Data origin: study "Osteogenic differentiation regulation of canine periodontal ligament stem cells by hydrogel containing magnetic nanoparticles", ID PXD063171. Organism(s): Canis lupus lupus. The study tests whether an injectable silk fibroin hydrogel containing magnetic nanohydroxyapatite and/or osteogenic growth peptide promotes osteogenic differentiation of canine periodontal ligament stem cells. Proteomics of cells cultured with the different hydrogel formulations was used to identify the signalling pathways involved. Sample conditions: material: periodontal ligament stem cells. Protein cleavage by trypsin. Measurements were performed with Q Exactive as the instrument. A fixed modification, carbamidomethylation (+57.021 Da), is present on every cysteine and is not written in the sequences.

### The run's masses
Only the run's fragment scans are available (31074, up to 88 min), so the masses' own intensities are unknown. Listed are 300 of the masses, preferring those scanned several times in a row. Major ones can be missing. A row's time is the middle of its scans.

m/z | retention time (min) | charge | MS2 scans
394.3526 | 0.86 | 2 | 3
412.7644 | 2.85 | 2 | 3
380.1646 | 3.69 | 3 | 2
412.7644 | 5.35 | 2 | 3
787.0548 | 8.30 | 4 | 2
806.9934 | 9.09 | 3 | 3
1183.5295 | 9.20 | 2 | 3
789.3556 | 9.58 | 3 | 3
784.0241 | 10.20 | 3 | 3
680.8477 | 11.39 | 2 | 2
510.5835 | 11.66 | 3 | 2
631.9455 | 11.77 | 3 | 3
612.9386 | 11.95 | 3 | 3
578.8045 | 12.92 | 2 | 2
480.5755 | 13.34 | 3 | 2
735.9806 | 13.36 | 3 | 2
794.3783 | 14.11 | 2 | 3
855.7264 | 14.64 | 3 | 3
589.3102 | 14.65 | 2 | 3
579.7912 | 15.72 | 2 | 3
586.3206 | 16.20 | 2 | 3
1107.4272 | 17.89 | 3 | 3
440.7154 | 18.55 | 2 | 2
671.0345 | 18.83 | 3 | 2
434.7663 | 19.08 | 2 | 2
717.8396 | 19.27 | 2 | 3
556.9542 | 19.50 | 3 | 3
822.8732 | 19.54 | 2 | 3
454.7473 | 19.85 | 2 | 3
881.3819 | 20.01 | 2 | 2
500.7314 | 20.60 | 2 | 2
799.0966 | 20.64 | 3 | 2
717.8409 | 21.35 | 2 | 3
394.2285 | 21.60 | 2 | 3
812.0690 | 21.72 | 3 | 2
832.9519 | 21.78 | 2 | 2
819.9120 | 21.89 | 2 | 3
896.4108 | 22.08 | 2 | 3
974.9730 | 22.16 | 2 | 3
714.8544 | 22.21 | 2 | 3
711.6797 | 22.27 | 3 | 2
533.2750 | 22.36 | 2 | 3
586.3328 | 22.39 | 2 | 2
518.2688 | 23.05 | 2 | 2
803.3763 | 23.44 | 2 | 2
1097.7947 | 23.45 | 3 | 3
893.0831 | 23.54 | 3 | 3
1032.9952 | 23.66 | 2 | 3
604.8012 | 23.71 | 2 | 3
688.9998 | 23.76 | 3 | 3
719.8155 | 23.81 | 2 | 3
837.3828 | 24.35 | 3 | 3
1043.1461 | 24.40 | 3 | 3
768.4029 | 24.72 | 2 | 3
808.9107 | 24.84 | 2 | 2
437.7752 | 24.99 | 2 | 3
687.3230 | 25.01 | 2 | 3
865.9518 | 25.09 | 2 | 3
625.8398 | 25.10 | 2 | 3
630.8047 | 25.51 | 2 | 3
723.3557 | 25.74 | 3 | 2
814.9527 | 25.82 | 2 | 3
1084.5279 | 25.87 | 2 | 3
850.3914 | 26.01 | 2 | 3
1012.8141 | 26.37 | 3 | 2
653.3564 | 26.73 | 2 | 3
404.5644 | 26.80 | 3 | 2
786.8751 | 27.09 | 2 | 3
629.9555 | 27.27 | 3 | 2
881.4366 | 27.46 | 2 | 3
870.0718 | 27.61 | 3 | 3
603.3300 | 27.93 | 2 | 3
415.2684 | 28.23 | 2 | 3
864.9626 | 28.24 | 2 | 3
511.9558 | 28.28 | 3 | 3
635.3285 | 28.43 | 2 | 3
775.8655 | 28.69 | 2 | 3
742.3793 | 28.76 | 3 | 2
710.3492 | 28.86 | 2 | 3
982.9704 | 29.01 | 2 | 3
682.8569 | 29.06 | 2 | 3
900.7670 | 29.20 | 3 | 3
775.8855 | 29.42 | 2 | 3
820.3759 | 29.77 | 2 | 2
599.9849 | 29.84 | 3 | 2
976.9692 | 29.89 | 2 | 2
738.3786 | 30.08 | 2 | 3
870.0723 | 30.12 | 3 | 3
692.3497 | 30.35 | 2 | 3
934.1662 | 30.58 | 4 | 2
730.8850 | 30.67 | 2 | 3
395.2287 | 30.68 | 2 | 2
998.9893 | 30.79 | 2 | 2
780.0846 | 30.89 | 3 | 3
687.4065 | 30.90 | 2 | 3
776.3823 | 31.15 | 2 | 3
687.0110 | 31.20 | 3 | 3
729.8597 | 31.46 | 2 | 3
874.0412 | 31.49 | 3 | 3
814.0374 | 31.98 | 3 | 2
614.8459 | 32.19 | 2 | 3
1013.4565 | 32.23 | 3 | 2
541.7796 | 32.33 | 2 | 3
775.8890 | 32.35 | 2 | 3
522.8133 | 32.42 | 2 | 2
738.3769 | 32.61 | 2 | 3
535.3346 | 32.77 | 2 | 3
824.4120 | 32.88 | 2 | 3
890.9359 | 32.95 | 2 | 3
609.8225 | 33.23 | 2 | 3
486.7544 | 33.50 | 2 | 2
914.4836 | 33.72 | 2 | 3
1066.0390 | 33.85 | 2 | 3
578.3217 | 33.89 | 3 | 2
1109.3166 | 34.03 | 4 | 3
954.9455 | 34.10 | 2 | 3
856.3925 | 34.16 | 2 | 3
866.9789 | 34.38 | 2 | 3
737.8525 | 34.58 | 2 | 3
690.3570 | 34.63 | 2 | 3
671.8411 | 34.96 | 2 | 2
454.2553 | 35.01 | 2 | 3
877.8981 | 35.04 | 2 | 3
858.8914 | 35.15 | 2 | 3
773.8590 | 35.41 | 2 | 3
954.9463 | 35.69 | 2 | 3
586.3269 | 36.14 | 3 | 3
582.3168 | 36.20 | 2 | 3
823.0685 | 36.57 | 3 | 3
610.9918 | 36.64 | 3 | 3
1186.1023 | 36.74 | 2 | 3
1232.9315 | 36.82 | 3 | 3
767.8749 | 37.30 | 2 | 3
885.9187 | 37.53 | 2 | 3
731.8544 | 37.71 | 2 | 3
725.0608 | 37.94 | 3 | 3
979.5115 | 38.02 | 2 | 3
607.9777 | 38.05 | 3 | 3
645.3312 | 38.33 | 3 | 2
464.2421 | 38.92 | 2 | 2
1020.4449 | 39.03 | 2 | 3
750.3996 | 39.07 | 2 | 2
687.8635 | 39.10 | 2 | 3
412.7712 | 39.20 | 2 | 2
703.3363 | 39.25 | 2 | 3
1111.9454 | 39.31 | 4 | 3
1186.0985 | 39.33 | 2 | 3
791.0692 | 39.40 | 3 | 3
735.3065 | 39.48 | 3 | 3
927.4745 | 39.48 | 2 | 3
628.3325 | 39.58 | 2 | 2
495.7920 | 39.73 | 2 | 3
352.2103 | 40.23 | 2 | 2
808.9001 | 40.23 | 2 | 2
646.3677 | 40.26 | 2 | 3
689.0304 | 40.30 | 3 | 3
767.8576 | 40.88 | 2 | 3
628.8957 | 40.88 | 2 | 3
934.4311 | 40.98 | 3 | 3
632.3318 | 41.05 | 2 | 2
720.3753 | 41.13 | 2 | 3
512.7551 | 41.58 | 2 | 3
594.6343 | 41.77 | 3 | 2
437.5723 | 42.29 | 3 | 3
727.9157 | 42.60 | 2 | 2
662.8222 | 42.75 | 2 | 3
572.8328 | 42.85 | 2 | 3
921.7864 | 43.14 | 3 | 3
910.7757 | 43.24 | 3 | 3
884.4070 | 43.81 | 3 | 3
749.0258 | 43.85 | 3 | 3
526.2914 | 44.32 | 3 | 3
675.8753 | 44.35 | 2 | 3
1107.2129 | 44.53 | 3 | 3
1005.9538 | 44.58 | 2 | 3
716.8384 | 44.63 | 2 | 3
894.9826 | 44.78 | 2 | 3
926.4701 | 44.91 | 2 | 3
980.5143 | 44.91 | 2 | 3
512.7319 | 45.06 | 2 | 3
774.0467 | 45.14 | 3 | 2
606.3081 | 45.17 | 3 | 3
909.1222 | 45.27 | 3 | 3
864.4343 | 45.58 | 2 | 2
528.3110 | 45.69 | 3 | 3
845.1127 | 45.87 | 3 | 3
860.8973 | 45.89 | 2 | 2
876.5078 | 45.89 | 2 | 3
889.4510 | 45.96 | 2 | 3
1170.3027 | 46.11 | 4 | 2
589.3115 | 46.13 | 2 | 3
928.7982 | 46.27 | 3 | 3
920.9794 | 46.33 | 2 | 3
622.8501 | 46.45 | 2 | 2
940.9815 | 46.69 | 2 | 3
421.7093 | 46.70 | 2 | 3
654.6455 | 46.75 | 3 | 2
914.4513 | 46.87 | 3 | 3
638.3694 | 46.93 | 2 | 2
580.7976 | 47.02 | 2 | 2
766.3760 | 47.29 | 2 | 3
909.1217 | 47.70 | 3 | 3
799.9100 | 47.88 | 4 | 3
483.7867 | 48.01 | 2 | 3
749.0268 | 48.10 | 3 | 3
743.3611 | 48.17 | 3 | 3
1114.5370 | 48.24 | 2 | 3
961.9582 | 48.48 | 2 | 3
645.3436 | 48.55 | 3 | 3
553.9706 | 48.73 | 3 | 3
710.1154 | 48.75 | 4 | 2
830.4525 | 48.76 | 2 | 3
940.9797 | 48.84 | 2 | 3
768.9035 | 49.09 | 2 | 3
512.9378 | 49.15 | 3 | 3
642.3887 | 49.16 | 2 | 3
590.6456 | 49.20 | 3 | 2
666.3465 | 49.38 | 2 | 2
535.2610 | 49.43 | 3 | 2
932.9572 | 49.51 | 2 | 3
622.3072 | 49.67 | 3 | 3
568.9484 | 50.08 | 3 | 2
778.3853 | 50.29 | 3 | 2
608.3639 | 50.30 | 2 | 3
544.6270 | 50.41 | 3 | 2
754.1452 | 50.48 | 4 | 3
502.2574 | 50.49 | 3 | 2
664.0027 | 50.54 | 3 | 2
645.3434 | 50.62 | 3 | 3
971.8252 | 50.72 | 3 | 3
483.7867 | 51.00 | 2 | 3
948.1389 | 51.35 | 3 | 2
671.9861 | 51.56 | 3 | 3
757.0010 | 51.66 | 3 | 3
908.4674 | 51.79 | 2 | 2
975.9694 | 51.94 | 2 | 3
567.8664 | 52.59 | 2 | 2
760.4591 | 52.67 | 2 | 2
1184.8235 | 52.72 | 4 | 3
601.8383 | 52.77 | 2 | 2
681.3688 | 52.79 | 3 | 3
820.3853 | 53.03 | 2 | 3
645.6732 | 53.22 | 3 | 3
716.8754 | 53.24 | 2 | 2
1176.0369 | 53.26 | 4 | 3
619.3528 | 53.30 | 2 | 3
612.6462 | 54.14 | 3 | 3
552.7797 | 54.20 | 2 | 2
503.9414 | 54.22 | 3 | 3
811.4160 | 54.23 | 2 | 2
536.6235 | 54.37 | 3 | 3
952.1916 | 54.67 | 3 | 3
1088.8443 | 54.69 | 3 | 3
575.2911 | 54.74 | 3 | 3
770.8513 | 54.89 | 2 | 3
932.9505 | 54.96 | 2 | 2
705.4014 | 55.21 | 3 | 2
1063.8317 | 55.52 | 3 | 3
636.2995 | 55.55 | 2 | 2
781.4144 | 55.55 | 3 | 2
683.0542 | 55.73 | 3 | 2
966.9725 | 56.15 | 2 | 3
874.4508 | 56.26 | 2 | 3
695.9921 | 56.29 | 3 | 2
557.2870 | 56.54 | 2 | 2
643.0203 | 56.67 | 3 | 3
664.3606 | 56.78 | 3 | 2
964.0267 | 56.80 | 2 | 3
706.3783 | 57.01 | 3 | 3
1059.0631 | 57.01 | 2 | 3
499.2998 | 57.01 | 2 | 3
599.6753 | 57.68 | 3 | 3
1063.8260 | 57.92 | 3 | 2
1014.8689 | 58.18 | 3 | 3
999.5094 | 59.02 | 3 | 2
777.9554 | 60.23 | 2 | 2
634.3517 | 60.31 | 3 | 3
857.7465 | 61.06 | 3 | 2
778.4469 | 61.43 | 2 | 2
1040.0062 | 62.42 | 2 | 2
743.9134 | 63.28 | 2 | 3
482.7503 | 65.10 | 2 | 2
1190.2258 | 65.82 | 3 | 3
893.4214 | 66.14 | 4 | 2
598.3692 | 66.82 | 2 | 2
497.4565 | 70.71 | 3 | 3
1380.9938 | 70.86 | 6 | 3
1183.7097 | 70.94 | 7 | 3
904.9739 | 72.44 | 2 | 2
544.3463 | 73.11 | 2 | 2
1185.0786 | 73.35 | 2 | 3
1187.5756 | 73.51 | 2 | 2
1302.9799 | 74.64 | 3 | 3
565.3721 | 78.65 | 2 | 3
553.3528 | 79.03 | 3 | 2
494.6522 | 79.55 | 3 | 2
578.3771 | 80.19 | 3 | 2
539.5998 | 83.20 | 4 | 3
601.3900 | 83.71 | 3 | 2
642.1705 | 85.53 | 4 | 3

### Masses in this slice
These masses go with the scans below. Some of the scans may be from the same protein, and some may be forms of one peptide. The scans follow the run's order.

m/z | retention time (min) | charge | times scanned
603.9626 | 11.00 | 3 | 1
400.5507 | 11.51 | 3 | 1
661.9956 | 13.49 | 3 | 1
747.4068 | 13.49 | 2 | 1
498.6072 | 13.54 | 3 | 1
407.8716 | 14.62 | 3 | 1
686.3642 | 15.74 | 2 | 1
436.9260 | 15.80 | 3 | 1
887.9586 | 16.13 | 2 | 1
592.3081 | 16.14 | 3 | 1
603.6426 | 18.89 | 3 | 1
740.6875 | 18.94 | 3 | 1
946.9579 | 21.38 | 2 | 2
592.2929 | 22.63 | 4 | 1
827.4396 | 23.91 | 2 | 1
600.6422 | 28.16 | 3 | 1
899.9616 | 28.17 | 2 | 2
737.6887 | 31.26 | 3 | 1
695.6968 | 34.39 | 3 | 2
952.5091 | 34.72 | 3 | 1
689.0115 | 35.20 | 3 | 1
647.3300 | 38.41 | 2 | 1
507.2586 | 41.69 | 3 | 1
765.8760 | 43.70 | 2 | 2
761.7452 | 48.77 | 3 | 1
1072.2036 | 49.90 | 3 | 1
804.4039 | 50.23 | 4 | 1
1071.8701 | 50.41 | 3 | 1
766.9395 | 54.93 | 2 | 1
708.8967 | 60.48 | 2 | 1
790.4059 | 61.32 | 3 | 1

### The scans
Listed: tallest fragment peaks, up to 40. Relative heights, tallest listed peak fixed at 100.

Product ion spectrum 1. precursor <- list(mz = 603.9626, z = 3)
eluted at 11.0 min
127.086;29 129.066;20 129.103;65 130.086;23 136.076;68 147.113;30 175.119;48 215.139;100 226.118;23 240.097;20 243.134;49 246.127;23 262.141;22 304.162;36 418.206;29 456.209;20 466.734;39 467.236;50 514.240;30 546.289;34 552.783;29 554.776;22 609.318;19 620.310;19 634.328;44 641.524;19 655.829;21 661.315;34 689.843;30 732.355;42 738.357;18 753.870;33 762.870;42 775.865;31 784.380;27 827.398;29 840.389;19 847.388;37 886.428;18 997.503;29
Rank 1: LEEQAAQHK(+43.01)ADIEER (moderate); else (+43.01)-LEEQAAQHKADIEER (very low)
Same sequence; the site is what is uncertain.
Peak labels, assuming the first:
175.119  y1
304.162  y2
546.289  y4
661.315  y5
732.355  y6
620.310  y10 2+
655.829  y11 2+
784.380  y13 2+
243.134  b2
753.870  b13 2+
886.428  y7-NH3
775.865  y13-NH3 2+
840.389  y14-NH3 2+
215.139  a2

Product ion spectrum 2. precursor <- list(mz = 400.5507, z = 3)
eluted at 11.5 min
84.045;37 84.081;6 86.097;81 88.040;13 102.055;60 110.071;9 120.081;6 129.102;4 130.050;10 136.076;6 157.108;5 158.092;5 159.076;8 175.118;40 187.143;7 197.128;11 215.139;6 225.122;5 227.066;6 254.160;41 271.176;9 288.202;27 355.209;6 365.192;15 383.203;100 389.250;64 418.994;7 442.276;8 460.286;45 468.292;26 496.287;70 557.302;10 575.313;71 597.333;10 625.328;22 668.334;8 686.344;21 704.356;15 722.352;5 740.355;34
Rank 1: RPELEDATLR (very high)
Peak labels:
175.118  y1
288.202  y2
389.250  y3
460.286  y4
575.313  y5
704.356  y6
254.160  b2
383.203  b3
496.287  b4
625.328  b5
740.355  b6
157.108  y1-H2O
158.092  y1-NH3
271.176  y2-NH3
442.276  y4-H2O
557.302  y5-H2O
686.344  y6-H2O
365.192  b3-H2O
355.209  a3
468.292  a4
597.333  a5
187.143  TL-CO internal
197.128  TL-H2O internal
215.139  TL internal
84.045  imm. E-H2O
86.097  imm. L/I
88.040  imm. D
102.055  imm. E

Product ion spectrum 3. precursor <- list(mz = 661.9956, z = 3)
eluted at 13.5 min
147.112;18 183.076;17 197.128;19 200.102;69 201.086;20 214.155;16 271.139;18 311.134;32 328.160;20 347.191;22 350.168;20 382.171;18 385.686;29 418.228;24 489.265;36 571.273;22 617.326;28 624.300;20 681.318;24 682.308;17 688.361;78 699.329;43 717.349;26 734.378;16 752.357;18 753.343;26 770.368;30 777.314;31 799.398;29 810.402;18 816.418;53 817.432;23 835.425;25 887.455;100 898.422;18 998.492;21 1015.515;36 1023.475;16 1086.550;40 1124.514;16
Rank 1: QLAEEQAQAQAQAQAAAEK (very high)
Peak labels:
147.112  y1
347.191  y3
418.228  y4
489.265  y5
617.326  y6
688.361  y7
816.418  y8
887.455  y9
1015.515  y10
1086.550  y11
571.273  b5
699.329  b6
770.368  b7
898.422  b8
799.398  y8-NH3
998.492  y10-NH3
681.318  b6-H2O
682.308  b6-NH3
752.357  b7-H2O
753.343  b7-NH3
214.155  a2
183.076  AE-H2O internal
200.102  QA internal
201.086  AE internal
271.139  AQA internal
328.160  QAQ internal

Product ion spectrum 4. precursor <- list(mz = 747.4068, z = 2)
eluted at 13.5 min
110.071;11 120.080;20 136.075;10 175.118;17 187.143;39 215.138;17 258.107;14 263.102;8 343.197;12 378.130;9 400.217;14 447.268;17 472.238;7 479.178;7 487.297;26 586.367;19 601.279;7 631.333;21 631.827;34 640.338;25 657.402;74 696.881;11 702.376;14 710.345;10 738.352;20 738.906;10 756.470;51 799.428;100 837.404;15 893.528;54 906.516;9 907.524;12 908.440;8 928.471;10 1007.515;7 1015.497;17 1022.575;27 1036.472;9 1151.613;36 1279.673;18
Rank 1: TLQEEHVAVAQLR (very high)
Peak labels:
175.118  y1
487.297  y4
586.367  y5
657.402  y6
756.470  y7
893.528  y8
447.268  y8 2+
1022.575  y9
1151.613  y10
1279.673  y11
640.338  y11 2+
696.881  y12 2+
215.138  b2
343.197  b3
472.238  b4
601.279  b5
837.404  b7
908.440  b8
1007.515  b9
631.333  y11-H2O 2+
631.827  y11-NH3 2+
187.143  a2
258.107  QE internal
110.071  imm. H

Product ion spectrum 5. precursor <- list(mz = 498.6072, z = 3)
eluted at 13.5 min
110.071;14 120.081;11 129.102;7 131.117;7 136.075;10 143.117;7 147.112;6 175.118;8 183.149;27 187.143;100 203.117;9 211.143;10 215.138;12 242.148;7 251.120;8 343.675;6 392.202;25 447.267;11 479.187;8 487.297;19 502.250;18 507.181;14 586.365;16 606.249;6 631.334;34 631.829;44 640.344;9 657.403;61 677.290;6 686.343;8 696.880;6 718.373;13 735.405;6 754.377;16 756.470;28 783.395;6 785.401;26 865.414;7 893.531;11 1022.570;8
Same neutral mass as scan 4, in a different charge state and at about the same time. Shared peaks include scan 4's y5, y6, y7, y8, y8 2+, y9, y11 2+ and y12 2+.
Rank 1: TLQEEHVAVAQLR (very high)
Peak labels:
175.118  y1
487.297  y4
586.365  y5
657.403  y6
756.470  y7
893.531  y8
447.267  y8 2+
1022.570  y9
640.344  y11 2+
696.880  y12 2+
215.138  b2
631.334  y11-H2O 2+
631.829  y11-NH3 2+
187.143  a2
242.148  LQ internal
110.071  imm. H

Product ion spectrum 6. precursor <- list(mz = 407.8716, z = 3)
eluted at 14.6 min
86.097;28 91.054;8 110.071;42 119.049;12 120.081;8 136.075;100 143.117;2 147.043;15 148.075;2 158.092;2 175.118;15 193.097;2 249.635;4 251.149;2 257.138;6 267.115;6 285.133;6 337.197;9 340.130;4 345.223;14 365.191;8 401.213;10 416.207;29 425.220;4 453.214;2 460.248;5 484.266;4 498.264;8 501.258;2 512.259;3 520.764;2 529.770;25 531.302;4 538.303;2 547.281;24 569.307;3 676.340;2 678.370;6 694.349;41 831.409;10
Rank 1: YGGLHFSDAVR (very high)
Peak labels:
175.118  y1
345.223  y3
460.248  y4
547.281  y5
694.349  y6
831.409  y7
416.207  y7 2+
501.258  y9 2+
529.770  y10 2+
158.092  y1-NH3
676.340  y6-H2O
520.764  y10-H2O 2+
193.097  a2
251.149  LH internal
257.138  HF-CO internal
285.133  HF internal
365.191  GGLH internal
86.097  imm. L/I
110.071  imm. H
120.081  imm. F
136.075  imm. Y

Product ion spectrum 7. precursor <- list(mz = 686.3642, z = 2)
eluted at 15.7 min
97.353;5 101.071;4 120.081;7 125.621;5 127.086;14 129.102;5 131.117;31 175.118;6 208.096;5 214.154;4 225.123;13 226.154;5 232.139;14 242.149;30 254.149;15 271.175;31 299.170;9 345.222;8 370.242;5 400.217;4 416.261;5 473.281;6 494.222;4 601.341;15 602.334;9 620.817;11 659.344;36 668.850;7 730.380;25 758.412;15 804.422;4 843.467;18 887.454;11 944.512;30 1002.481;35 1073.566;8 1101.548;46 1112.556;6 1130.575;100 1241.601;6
Rank 1: LQGETLEQQLGR (very high)
Peak labels:
175.118  y1
232.139  y2
345.222  y3
473.281  y4
601.341  y5
730.380  y6
843.467  y7
944.512  y8
1130.575  y10
242.149  b2
299.170  b3
1112.556  y10-H2O
1241.601  y11-NH3
620.817  y11-H2O 2+
225.123  b2-NH3
214.154  a2
271.175  a3
101.071  imm. Q

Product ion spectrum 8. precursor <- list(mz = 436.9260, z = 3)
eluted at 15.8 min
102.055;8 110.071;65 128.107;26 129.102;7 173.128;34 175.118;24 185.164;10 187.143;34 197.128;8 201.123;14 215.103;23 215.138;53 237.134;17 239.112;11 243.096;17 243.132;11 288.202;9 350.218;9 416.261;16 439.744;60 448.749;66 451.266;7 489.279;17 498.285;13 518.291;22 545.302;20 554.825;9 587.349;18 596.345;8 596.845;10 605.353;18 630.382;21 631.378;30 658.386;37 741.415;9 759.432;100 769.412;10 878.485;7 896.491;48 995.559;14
Rank 1: VTLVHTLEIQR (very high)
Peak labels:
175.118  y1
416.261  y3
545.302  y4
658.386  y5
759.432  y6
896.491  y7
448.749  y7 2+
995.559  y8
498.285  y8 2+
554.825  y9 2+
605.353  y10 2+
201.123  b2
741.415  y6-H2O
878.485  y7-H2O
439.744  y7-H2O 2+
489.279  y8-H2O 2+
596.345  y10-H2O 2+
173.128  a2
187.143  TL-CO internal
197.128  TL-H2O internal
215.138  TL internal
237.134  VH internal
239.112  HT internal
243.132  LE internal
350.218  LVH internal
451.266  TLVH internal
102.055  imm. E
110.071  imm. H
596.845  y10-H2O 2+ isotope

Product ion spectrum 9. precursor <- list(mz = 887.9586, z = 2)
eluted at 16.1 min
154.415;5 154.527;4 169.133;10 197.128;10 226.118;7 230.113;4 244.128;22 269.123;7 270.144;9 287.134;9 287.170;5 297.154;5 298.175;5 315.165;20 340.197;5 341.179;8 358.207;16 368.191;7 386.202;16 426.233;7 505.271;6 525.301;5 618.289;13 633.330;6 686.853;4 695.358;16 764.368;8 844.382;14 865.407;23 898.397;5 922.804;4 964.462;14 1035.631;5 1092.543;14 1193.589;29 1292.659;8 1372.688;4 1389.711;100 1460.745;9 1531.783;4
Rank 1: SGVAAPVTQVTMQTTQR (very high)
Peak labels:
505.271  y4
633.330  y5
764.368  y6
1092.543  y9
1193.589  y10
1292.659  y11
1389.711  y12
695.358  y12 2+
1460.745  y13
1531.783  y14
244.128  b3
315.165  b4
386.202  b5
1372.688  y12-NH3
226.118  b3-H2O
297.154  b4-H2O
368.191  b5-H2O
287.170  a4
358.207  a5
169.133  PV-CO internal
197.128  PV internal
230.113  TQ internal
298.175  PVT internal
426.233  PVTQ internal
525.301  PVTQV internal

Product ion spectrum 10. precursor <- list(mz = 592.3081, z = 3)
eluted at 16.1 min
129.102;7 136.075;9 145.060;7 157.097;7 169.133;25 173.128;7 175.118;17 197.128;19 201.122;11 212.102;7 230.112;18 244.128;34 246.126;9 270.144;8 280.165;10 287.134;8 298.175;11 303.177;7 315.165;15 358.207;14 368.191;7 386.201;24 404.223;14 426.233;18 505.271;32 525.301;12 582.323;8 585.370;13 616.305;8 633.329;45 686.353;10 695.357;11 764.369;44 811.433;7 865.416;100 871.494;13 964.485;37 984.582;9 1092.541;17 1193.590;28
Same neutral mass as scan 9, in a different charge state and at about the same time. Shared peaks include that scan's b4, b5, y4, y5, y6, y9, y10 and y12 2+.
Rank 1: SGVAAPVTQVTMQTTQR (very high)
Peak labels:
175.118  y1
303.177  y2
404.223  y3
505.271  y4
633.329  y5
764.369  y6
865.416  y7
964.485  y8
1092.541  y9
1193.590  y10
695.357  y12 2+
145.060  b2
244.128  b3
315.165  b4
386.201  b5
582.323  b7
811.433  b9
616.305  y5-NH3
686.353  y12-H2O 2+
368.191  b5-H2O
358.207  a5
129.102  GV-CO internal
157.097  GV internal
169.133  PV-CO internal
173.128  VT-CO internal
197.128  PV internal
201.122  VT internal
212.102  TQ-H2O internal
230.112  TQ internal
280.165  PVT-H2O internal
298.175  PVT internal
426.233  PVTQ internal
525.301  PVTQV internal

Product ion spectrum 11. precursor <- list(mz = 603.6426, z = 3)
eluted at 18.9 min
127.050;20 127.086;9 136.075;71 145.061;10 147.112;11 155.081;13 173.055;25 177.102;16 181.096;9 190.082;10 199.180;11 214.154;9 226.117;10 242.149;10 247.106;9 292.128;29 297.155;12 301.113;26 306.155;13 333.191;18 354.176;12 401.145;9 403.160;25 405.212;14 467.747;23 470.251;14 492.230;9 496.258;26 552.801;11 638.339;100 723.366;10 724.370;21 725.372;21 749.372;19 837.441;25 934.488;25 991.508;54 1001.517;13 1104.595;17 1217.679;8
Rank 1: GDQYQLLGPAQPAHWK (very high)
Peak labels:
147.112  y1
333.191  y2
470.251  y3
638.339  y5
837.441  y7
934.488  y8
467.747  y8 2+
991.508  y9
496.258  y9 2+
1104.595  y10
552.801  y10 2+
1217.679  y11
173.055  b2
301.113  b3
749.372  y6-NH3
145.061  a2
127.086  GP-CO internal
155.081  GP internal
214.154  QL-CO internal
226.117  QP internal
242.149  QL internal
292.128  QY internal
297.155  PAQ internal
306.155  PAH internal
354.176  GPAQ internal
405.212  YQL internal
136.075  imm. Y

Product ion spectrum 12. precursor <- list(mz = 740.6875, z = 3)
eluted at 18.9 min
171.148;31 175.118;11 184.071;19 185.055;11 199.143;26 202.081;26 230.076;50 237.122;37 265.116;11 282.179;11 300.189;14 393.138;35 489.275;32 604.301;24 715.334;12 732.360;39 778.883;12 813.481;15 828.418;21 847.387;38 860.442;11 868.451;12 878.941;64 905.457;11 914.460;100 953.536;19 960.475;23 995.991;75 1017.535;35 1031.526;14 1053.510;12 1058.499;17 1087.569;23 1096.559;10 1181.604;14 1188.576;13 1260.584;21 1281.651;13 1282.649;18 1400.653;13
Rank 1: NDYATVRPDLDIDQDTVNR (very high)
Peak labels:
175.118  y1
489.275  y4
604.301  y5
732.360  y6
847.387  y7
960.475  y8
1188.576  y10
1400.653  y12
778.883  y13 2+
828.418  y14 2+
878.941  y15 2+
914.460  y16 2+
995.991  y17 2+
1053.510  y18 2+
230.076  b2
393.138  b3
1260.584  b11
715.334  y6-NH3
905.457  y16-H2O 2+
202.081  a2

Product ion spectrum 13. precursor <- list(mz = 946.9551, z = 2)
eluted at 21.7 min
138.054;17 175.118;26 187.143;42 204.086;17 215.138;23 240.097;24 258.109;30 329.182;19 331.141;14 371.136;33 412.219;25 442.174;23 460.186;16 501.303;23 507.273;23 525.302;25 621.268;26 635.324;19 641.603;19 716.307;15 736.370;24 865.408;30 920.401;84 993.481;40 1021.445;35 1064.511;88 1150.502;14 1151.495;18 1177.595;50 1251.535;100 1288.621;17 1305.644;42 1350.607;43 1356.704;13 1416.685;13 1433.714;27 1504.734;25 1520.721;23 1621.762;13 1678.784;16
Rank 1: EQMAQQLAQETQGFQR (high)
Peak labels:
175.118  y1
507.273  y4
635.324  y5
736.370  y6
865.408  y7
993.481  y8
1064.511  y9
1177.595  y10
1305.644  y11
1433.714  y12
1504.734  y13
258.109  b2
460.186  b4
716.307  b6
1288.621  y11-NH3
1416.685  y12-NH3
240.097  b2-H2O
371.136  b3-H2O
442.174  b4-H2O
331.141  QMA internal

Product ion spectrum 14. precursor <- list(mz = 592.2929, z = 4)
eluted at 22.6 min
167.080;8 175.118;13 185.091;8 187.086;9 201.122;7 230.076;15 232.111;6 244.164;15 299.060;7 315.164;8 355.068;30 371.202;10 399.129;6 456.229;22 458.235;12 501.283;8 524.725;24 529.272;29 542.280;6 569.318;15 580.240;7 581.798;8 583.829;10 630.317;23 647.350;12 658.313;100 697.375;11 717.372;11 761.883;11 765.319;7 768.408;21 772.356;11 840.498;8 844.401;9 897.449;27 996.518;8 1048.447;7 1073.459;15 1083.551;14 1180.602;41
Rank 1: RVDSAEWGGDLPSVEAQLGSHR (very high)
Peak labels:
175.118  y1
456.229  y4
569.318  y5
697.375  y6
768.408  y7
897.449  y8
996.518  y9
1083.551  y10
542.280  y10 2+
1180.602  y11
647.350  y12 2+
761.883  y15 2+
371.202  b3
458.235  b4
529.272  b5
658.313  b6
1073.459  b10
581.798  y11-H2O 2+
630.317  a6
167.080  PS-H2O internal
185.091  PS internal
230.076  GGD internal

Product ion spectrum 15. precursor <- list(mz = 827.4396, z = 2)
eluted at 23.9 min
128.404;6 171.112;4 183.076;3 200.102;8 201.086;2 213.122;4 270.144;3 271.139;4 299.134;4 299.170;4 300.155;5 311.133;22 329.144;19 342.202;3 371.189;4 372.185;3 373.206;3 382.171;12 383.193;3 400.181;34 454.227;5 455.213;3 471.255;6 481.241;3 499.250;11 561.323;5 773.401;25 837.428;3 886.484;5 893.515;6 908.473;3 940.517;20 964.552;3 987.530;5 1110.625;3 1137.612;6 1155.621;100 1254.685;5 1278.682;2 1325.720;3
Rank 1: EAQAVPATLPDLEATK (very high)
Peak labels:
561.323  y5
773.401  y7
886.484  y8
987.530  y9
1155.621  y11
1254.685  y12
1325.720  y13
201.086  b2
329.144  b3
400.181  b4
499.250  b5
1137.612  y11-H2O
183.076  b2-H2O
311.133  b3-H2O
382.171  b4-H2O
481.241  b5-H2O
372.185  a4
471.255  a5
171.112  AV internal
200.102  AQ internal
270.144  PAT internal
271.139  AQA internal
299.170  QAV internal
455.213  PDLE internal

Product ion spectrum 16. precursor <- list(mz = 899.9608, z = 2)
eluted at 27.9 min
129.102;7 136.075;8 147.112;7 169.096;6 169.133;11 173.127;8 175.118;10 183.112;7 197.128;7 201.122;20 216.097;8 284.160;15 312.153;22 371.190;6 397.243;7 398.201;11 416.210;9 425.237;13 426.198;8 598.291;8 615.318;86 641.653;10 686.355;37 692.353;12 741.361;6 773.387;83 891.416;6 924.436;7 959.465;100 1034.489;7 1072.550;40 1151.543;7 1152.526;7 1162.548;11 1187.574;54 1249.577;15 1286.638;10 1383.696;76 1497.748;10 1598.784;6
Rank 1: VTTNPVDLWSAPGSQAR (very high)
Peak labels:
175.118  y1
615.318  y6
686.355  y7
773.387  y8
959.465  y9
1072.550  y10
1187.574  y11
1286.638  y12
1383.696  y13
692.353  y13 2+
1497.748  y14
1598.784  y15
201.122  b2
416.210  b4
598.291  y6-NH3
183.112  b2-H2O
284.160  b3-H2O
398.201  b4-H2O
173.127  a2
169.096  AP internal
169.133  PV-CO internal
197.128  PV internal
216.097  TN internal
312.153  PVD internal
425.237  PVDL internal
426.198  NPVD internal

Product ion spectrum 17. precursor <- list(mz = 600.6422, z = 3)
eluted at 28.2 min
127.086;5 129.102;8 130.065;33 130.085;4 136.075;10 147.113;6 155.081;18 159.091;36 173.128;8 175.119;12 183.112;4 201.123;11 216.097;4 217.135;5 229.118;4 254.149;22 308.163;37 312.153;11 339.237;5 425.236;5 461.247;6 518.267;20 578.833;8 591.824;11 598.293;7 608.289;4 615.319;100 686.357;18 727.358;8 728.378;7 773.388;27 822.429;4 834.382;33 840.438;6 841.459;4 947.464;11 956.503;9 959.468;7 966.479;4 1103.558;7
Rank 1: VTTNPVDLWSAPGSQAR isolated at M+1 (very high)
Peak labels:
175.119  y1
461.247  y4
518.267  y5
615.319  y6
308.163  y6 2+
686.357  y7
773.388  y8
959.468  y9
201.123  b2
727.358  b7
840.438  b8
598.293  y6-NH3
183.112  b2-H2O
822.429  b8-H2O
173.128  a2
127.086  PG-CO internal
155.081  PG internal
216.097  TN internal
229.118  DL internal
312.153  PVD internal
425.236  PVDL internal
159.091  imm. W

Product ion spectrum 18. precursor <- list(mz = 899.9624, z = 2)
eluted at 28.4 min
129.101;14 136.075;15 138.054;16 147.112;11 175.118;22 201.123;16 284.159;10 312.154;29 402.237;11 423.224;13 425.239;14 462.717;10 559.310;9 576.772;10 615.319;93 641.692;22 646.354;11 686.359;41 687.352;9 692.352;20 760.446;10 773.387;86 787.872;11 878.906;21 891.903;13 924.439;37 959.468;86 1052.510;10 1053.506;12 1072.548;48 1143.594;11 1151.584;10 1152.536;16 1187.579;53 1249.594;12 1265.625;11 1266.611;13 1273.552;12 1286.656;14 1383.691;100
The same precursor as scan 16. Recurring here: scan 16's y7, y8, y9, y10, y11, y12, y13 and y13 2+.
Rank 1: VTTNPVDLWSAPGSQAR (very high)
Peak labels:
175.118  y1
615.319  y6
686.359  y7
773.387  y8
959.468  y9
1072.548  y10
1187.579  y11
1286.656  y12
1383.691  y13
692.352  y13 2+
201.123  b2
284.159  b3-H2O
312.154  PVD internal
425.239  PVDL internal

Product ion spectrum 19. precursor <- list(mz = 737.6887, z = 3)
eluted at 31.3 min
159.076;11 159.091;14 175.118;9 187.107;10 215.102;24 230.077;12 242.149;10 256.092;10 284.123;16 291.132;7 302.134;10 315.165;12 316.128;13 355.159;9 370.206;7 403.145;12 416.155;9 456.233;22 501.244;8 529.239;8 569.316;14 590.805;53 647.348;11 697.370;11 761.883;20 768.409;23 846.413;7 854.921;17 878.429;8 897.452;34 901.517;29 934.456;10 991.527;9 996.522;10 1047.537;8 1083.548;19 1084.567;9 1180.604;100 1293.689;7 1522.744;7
Rank 1: VDSAEWGGDLPSVEAQLGSHR isolated at M+1 (very high)
Peak labels:
175.118  y1
456.233  y4
569.316  y5
697.370  y6
768.409  y7
897.452  y8
996.522  y9
1083.548  y10
1180.604  y11
590.805  y11 2+
1293.689  y12
647.348  y12 2+
1522.744  y15
761.883  y15 2+
854.921  y16 2+
215.102  b2
302.134  b3
846.413  y16-NH3 2+
284.123  b3-H2O
355.159  b4-H2O
187.107  a2
159.076  SA internal
230.077  GGD internal
242.149  QL internal
316.128  EW internal
370.206  AQLG internal
403.145  DSAE internal
416.155  WGGD internal
159.091  imm. W

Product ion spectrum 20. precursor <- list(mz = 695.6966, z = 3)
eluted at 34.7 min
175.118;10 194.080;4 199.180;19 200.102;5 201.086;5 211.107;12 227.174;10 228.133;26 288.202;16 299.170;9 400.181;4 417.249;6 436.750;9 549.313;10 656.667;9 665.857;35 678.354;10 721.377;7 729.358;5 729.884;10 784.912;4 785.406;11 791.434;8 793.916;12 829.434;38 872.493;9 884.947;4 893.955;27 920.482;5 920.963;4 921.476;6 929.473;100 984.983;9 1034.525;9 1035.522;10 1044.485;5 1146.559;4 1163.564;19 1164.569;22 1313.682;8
Rank 1: VQAEAQQPVFDALRDELR (very high)
Peak labels:
175.118  y1
288.202  y2
417.249  y3
872.493  y7
436.750  y7 2+
665.857  y11 2+
729.884  y12 2+
793.916  y13 2+
829.434  y14 2+
893.955  y15 2+
929.473  y16 2+
228.133  b2
299.170  b3
1313.682  y11-NH3
721.377  y12-NH3 2+
784.912  y13-H2O 2+
785.406  y13-NH3 2+
884.947  y15-H2O 2+
920.963  y16-NH3 2+
984.983  y17-NH3 2+
211.107  b2-NH3
200.102  QA internal
201.086  AE internal
400.181  QAEA internal

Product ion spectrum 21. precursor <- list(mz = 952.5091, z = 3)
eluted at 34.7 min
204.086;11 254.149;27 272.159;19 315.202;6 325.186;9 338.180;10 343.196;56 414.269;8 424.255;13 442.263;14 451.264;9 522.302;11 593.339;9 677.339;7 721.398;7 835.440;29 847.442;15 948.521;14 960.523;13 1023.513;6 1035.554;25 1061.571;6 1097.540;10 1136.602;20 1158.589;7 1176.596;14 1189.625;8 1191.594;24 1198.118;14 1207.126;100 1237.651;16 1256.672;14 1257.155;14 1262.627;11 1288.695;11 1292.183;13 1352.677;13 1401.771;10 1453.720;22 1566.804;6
Rank 1: ATVAVPNRPPDAVLTDTTSLNQAALYR isolated at M+1 (very high)
Peak labels:
338.180  y2
451.264  y3
522.302  y4
593.339  y5
721.398  y6
835.440  y7
948.521  y8
1035.554  y9
1136.602  y10
1237.651  y11
1352.677  y12
1453.720  y13
1566.804  y14
1023.513  y19 2+
1158.589  y21 2+
1207.126  y22 2+
1256.672  y23 2+
1292.183  y24 2+
272.159  b3
343.196  b4
442.263  b5
1189.625  b12
1288.695  b13
1401.771  b14
1198.118  y22-H2O 2+
254.149  b3-H2O
325.186  b4-H2O
424.255  b5-H2O
315.202  a4
414.269  a5

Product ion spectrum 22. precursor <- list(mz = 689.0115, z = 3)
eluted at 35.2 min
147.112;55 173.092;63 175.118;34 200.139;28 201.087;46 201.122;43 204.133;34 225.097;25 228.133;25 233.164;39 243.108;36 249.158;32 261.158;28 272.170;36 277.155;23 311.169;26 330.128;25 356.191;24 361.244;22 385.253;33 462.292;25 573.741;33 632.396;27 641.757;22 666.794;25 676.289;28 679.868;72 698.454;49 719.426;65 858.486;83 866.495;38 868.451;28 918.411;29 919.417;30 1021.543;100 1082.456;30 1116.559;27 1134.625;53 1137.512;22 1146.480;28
Rank 1: AEEALSHMGSSVFSGITLTK (high)
Peak labels:
147.112  y1
361.244  y3
462.292  y4
632.396  y6
719.426  y7
866.495  y8
868.451  y17 2+
201.087  b2
330.128  b3
1082.456  b11-H2O
173.092  a2

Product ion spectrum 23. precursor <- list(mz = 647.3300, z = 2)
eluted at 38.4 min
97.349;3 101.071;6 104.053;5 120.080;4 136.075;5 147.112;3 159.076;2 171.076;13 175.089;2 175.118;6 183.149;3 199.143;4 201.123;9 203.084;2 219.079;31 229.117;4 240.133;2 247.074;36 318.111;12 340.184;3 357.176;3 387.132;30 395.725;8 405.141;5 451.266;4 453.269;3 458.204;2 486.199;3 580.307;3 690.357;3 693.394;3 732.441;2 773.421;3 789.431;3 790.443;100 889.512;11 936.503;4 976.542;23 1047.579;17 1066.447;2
Rank 1: DMASVPLELYR (very high)
Peak labels:
175.118  y1
451.266  y3
580.307  y4
693.394  y5
790.443  y6
395.725  y6 2+
889.512  y7
976.542  y8
1047.579  y9
247.074  b2
318.111  b3
405.141  b4
773.421  y6-NH3
387.132  b4-H2O
486.199  b5-H2O
219.079  a2
159.076  AS internal
175.089  MA-CO internal
203.084  MA internal
340.184  PLE internal
453.269  PLEL internal
104.053  imm. M
136.075  imm. Y

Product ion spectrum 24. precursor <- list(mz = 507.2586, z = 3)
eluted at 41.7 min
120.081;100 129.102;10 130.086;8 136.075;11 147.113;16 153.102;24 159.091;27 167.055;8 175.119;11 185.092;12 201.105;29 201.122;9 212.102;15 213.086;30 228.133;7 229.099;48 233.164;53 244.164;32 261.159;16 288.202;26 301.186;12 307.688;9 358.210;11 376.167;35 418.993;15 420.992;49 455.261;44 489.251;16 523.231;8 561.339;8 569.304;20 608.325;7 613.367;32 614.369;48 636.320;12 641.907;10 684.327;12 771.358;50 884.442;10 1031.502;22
Rank 1: FLPMFLSDNPNPK (very high)
Peak labels:
147.113  y1
244.164  y2
455.261  y4
228.133  y4 2+
569.304  y5
684.327  y6
771.358  y7
884.442  y8
1031.502  y9
261.159  b2
358.210  b3
489.251  b4
636.320  b5
129.102  y1-H2O
130.086  y1-NH3
233.164  a2
608.325  a5
201.105  PM-CO internal
201.122  LS internal
212.102  NP internal
229.099  PM internal
376.167  PMF internal
120.081  imm. F

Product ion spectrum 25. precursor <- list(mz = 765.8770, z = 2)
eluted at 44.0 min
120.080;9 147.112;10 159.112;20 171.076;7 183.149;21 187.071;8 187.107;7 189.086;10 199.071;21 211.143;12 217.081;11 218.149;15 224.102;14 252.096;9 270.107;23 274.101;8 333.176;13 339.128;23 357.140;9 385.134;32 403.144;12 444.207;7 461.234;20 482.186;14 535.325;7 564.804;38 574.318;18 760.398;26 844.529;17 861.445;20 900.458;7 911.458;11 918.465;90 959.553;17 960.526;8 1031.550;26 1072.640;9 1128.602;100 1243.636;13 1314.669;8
Rank 1: ESADPLGTWLQDAK (very high)
Peak labels:
147.112  y1
218.149  y2
333.176  y3
461.234  y4
574.318  y5
760.398  y6
861.445  y7
918.465  y8
1031.550  y9
1128.602  y10
564.804  y10 2+
1243.636  y11
1314.669  y12
217.081  b2
403.144  b4
444.207  y4-NH3
900.458  y8-H2O
199.071  b2-H2O
270.107  b3-H2O
385.134  b4-H2O
482.186  b5-H2O
189.086  a2
183.149  PL-CO internal
187.071  AD internal
211.143  PL internal
274.101  SAD internal
Another precursor seems to contribute: SVGNTIDPVILFQK [z=2] - b2 187.107, y4 535.325, y7 844.529, y8 959.553, y9 1072.640

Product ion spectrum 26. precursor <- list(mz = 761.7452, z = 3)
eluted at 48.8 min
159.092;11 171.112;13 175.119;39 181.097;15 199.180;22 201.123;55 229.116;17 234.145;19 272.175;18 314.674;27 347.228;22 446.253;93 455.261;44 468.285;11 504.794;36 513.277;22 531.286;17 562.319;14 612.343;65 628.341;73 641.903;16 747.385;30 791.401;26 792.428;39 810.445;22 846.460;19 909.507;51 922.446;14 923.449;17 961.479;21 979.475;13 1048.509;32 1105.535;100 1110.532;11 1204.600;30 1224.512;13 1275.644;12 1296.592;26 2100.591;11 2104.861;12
Rank 1: (+43.01)-KQNVVPTVVAVGSDVDADVLSK (low); else K(+43.01)QNVVPTVVAVGSDVDADVLSK (very low)
Same sequence; the site is what is uncertain.
Peak labels, assuming the first:
234.145  y2
347.228  y3
747.385  y7
846.460  y8
961.479  y9
1048.509  y10
1105.535  y11
1204.600  y12
1275.644  y13
513.277  b4
612.343  b5
810.445  b7
909.507  b8
455.261  b8 2+
504.794  b9 2+
792.428  b7-H2O
446.253  b8-H2O 2+
272.175  a2
171.112  VA internal
201.123  TV internal

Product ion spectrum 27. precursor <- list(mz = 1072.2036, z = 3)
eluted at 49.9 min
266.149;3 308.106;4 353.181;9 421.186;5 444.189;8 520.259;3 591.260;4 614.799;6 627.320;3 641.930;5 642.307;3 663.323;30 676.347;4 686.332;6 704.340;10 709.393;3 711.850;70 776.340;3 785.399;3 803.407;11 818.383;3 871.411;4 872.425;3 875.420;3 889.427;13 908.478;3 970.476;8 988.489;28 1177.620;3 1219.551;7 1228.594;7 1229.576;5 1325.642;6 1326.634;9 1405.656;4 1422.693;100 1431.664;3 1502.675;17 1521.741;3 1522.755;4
Rank 1: VLSSSGSEAAVPSVCFLVPPPNQEAQEAVSR isolated at M+2 (high)
Peak labels:
1228.594  y11
614.799  y11 2+
1325.642  y12
663.323  y12 2+
1422.693  y13
711.850  y13 2+
1521.741  y14
818.383  b9
889.427  b10
988.489  b11
1431.664  b15
1405.656  y13-NH3
871.411  b10-H2O
970.476  b11-H2O
308.106  CF internal
421.186  CFL internal
444.189  PSVC internal
520.259  VCFL internal
591.260  PSVCF internal
704.340  PSVCFL internal
1522.755  y14 isotope

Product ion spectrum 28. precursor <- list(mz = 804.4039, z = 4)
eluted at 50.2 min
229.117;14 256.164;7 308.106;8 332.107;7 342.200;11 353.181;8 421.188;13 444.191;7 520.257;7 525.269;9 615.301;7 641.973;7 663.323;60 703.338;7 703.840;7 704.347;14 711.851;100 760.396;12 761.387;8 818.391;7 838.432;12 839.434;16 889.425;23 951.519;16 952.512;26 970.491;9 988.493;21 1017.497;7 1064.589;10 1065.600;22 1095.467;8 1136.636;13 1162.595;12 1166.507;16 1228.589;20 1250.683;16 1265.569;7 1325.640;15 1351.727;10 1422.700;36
Rank 1: VLSSSGSEAAVPSVCFLVPPPNQEAQEAVSR isolated at M+2 (high)
Peak labels:
760.396  y7
1017.497  y9
1228.589  y11
1325.640  y12
663.323  y12 2+
1422.700  y13
711.851  y13 2+
761.387  y14 2+
1162.595  y21 2+
818.391  b9
889.425  b10
988.493  b11
703.338  y13-NH3 2+
970.491  b11-H2O
308.106  CF internal
421.188  CFL internal
444.191  PSVC internal
520.257  VCFL internal
704.347  PSVCFL internal
703.840  y13-NH3 2+ isotope

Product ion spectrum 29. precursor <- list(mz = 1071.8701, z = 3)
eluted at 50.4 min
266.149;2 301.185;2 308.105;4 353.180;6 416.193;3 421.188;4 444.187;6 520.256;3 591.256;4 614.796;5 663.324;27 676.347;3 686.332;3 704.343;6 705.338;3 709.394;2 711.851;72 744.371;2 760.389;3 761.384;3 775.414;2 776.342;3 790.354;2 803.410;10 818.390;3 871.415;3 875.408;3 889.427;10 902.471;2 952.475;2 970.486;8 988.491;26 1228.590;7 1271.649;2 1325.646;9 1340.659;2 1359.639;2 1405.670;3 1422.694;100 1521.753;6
Rank 1: VLSSSGSEAAVPSVCFLVPPPNQEAQEAVSR isolated at M+1 (high)
Peak labels:
760.389  y7
1228.590  y11
614.796  y11 2+
1325.646  y12
663.324  y12 2+
1422.694  y13
711.851  y13 2+
1521.753  y14
761.384  y14 2+
818.390  b9
889.427  b10
988.491  b11
1271.649  b14
1405.670  y13-NH3
871.415  b10-H2O
970.486  b11-H2O
308.105  CF internal
421.188  CFL internal
444.187  PSVC internal
520.256  VCFL internal
591.256  PSVCF internal
704.343  PSVCFL internal

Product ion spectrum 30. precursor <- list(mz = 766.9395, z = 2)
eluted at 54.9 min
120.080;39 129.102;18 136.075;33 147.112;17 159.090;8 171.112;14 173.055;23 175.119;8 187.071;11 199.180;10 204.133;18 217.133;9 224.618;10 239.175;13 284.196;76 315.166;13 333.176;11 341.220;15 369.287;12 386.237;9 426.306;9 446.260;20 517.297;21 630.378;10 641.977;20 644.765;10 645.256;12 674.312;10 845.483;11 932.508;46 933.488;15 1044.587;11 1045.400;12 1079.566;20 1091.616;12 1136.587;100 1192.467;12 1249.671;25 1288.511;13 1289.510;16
Rank 1: LGLLGFSNTLAIEGK (very high)
Peak labels:
147.112  y1
204.133  y2
333.176  y3
446.260  y4
517.297  y5
630.378  y6
845.483  y8
932.508  y9
1079.566  y10
1136.587  y11
1249.671  y12
171.112  b2
284.196  b3
129.102  y1-H2O
315.166  y3-H2O
187.071  EG internal
341.220  GLLG internal
120.080  imm. F

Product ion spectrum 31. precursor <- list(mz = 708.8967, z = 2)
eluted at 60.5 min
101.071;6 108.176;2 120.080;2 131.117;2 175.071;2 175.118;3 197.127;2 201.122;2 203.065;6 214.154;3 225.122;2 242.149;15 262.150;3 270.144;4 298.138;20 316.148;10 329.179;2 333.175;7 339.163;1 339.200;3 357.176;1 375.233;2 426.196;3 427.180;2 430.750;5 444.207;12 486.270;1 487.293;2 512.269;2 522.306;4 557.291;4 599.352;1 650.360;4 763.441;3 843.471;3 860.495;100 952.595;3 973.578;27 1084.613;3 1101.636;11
Rank 1: DSLQLPLQFLSR (very high)
Peak labels:
175.118  y1
262.150  y2
375.233  y3
522.306  y4
650.360  y5
763.441  y6
860.495  y7
430.750  y7 2+
973.578  y8
487.293  y8 2+
1101.636  y9
203.065  b2
316.148  b3
444.207  b4
557.291  b5
843.471  y7-NH3
1084.613  y9-NH3
599.352  y10-NH3 2+
298.138  b3-H2O
426.196  b4-H2O
427.180  b4-NH3
175.071  a2
201.122  SL internal
214.154  LQ-CO internal
242.149  LQ internal
329.179  SLQ internal
339.200  QLP internal
486.270  PLQF internal
101.071  imm. Q
120.080  imm. F

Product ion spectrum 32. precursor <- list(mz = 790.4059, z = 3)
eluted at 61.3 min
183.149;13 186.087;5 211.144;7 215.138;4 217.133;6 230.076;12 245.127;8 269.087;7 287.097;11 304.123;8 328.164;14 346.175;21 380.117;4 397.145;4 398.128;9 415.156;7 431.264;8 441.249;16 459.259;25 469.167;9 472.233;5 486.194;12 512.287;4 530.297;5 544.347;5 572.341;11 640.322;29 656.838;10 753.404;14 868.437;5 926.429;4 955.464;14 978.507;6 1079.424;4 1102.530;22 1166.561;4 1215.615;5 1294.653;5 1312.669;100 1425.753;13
Rank 1: DNGQAPFTIIPIFSDLPAHGMK (very high)
Peak labels:
472.233  y4
640.322  y6
753.404  y7
868.437  y8
955.464  y9
1102.530  y10
1215.615  y11
1312.669  y12
656.838  y12 2+
1425.753  y13
230.076  b2
287.097  b3
415.156  b4
486.194  b5
1294.653  y12-H2O
269.087  b3-H2O
397.145  b4-H2O
398.128  b4-NH3
469.167  b5-NH3
926.429  b9-H2O
183.149  IP-CO internal
186.087  GQ internal
211.144  IP internal
215.138  TI internal
217.133  PF-CO internal
245.127  PF internal
328.164  PFT-H2O internal
346.175  PFT internal
459.259  PFTI internal
572.341  PFTII internal

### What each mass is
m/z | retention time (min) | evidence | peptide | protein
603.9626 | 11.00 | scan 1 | LEEQAAQHK(+43.01)ADIEER (uncertain) | PLEC, if the peptide is right
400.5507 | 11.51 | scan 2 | RPELEDATLR | PLEC
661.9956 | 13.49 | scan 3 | QLAEEQAQAQAQAQAAAEK | PLEC
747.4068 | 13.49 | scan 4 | TLQEEHVAVAQLR | PLEC
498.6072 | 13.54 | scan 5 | TLQEEHVAVAQLR | PLEC
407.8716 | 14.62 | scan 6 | YGGLHFSDAVR | COL6A2
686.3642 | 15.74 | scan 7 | LQGETLEQQLGR | ANKRD29
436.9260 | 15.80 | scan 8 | VTLVHTLEIQR | PLEC
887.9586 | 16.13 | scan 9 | SGVAAPVTQVTMQTTQR | PLEC
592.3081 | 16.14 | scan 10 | SGVAAPVTQVTMQTTQR | PLEC
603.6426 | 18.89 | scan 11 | GDQYQLLGPAQPAHWK | PLEC
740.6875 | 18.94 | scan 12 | NDYATVRPDLDIDQDTVNR | COL6A2
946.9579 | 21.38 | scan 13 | EQMAQQLAQETQGFQR | PLEC
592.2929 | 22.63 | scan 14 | RVDSAEWGGDLPSVEAQLGSHR | PLEC
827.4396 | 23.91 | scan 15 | EAQAVPATLPDLEATK | PLEC
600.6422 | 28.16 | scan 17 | VTTNPVDLWSAPGSQAR isolated at M+1 | ANKRD29
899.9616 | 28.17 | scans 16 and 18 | VTTNPVDLWSAPGSQAR | ANKRD29
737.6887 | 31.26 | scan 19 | VDSAEWGGDLPSVEAQLGSHR isolated at M+1 | PLEC
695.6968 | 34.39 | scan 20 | VQAEAQQPVFDALRDELR | PLEC
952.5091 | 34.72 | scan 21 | ATVAVPNRPPDAVLTDTTSLNQAALYR isolated at M+1 | HSD17B4
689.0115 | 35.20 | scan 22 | AEEALSHMGSSVFSGITLTK | ANKRD29
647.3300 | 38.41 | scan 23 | DMASVPLELYR | COL6A2
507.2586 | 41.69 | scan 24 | FLPMFLSDNPNPK | ANKRD29
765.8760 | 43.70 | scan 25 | ESADPLGTWLQDAK | PLEC
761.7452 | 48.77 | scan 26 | (+43.01)-KQNVVPTVVAVGSDVDADVLSK (site uncertain) | COL6A2
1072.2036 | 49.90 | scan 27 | VLSSSGSEAAVPSVCFLVPPPNQEAQEAVSR isolated at M+2 | PLEC
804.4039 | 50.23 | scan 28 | VLSSSGSEAAVPSVCFLVPPPNQEAQEAVSR isolated at M+2 | PLEC
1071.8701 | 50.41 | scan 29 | VLSSSGSEAAVPSVCFLVPPPNQEAQEAVSR isolated at M+1 | PLEC
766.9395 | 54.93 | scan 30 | LGLLGFSNTLAIEGK | HSD17B4
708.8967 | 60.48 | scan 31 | DSLQLPLQFLSR | ANKRD29
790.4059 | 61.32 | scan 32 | DNGQAPFTIIPIFSDLPAHGMK | ANKRD29

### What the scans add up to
- Scans 2, 3, 4, 5, 8, 9, 10, 11, 13, 14, 15, 19, 20, 25, 27, 28 and 29: 13 peptides of Plectin (PLEC, A0A8I3MZG2). These scans cover residues 614-640, 655-676, 942-988, 1231-1246, 1254-1271, 1331-1344, 1712-1724, 2236-2254, 2468-2483 and 2545-2555 of its 4664 residues. Scan 1 may belong here too.
- Scans 6, 12, 23 and 26: 4 peptides of Collagen alpha-2(VI) chain (COL6A2, A0A8C0T5Q7). These scans cover residues 104-114, 211-240 and 973-994 of its 1026 residues.
- Scans 7, 16, 17, 18, 22, 24, 31 and 32: 6 peptides of NPC intracellular cholesterol transporter 1 (ANKRD29, A0A8C0P8N8). These scans cover residues 290-301, 402-423, 578-594, 920-931, 1202-1214 and 1390-1409 of its 1481 residues.
- Scans 21 and 30: 2 peptides of Peroxisomal multifunctional enzyme type 2 (HSD17B4, A0A8C0Q1M8). These scans cover residues 170-184 and 481-507 of its 737 residues.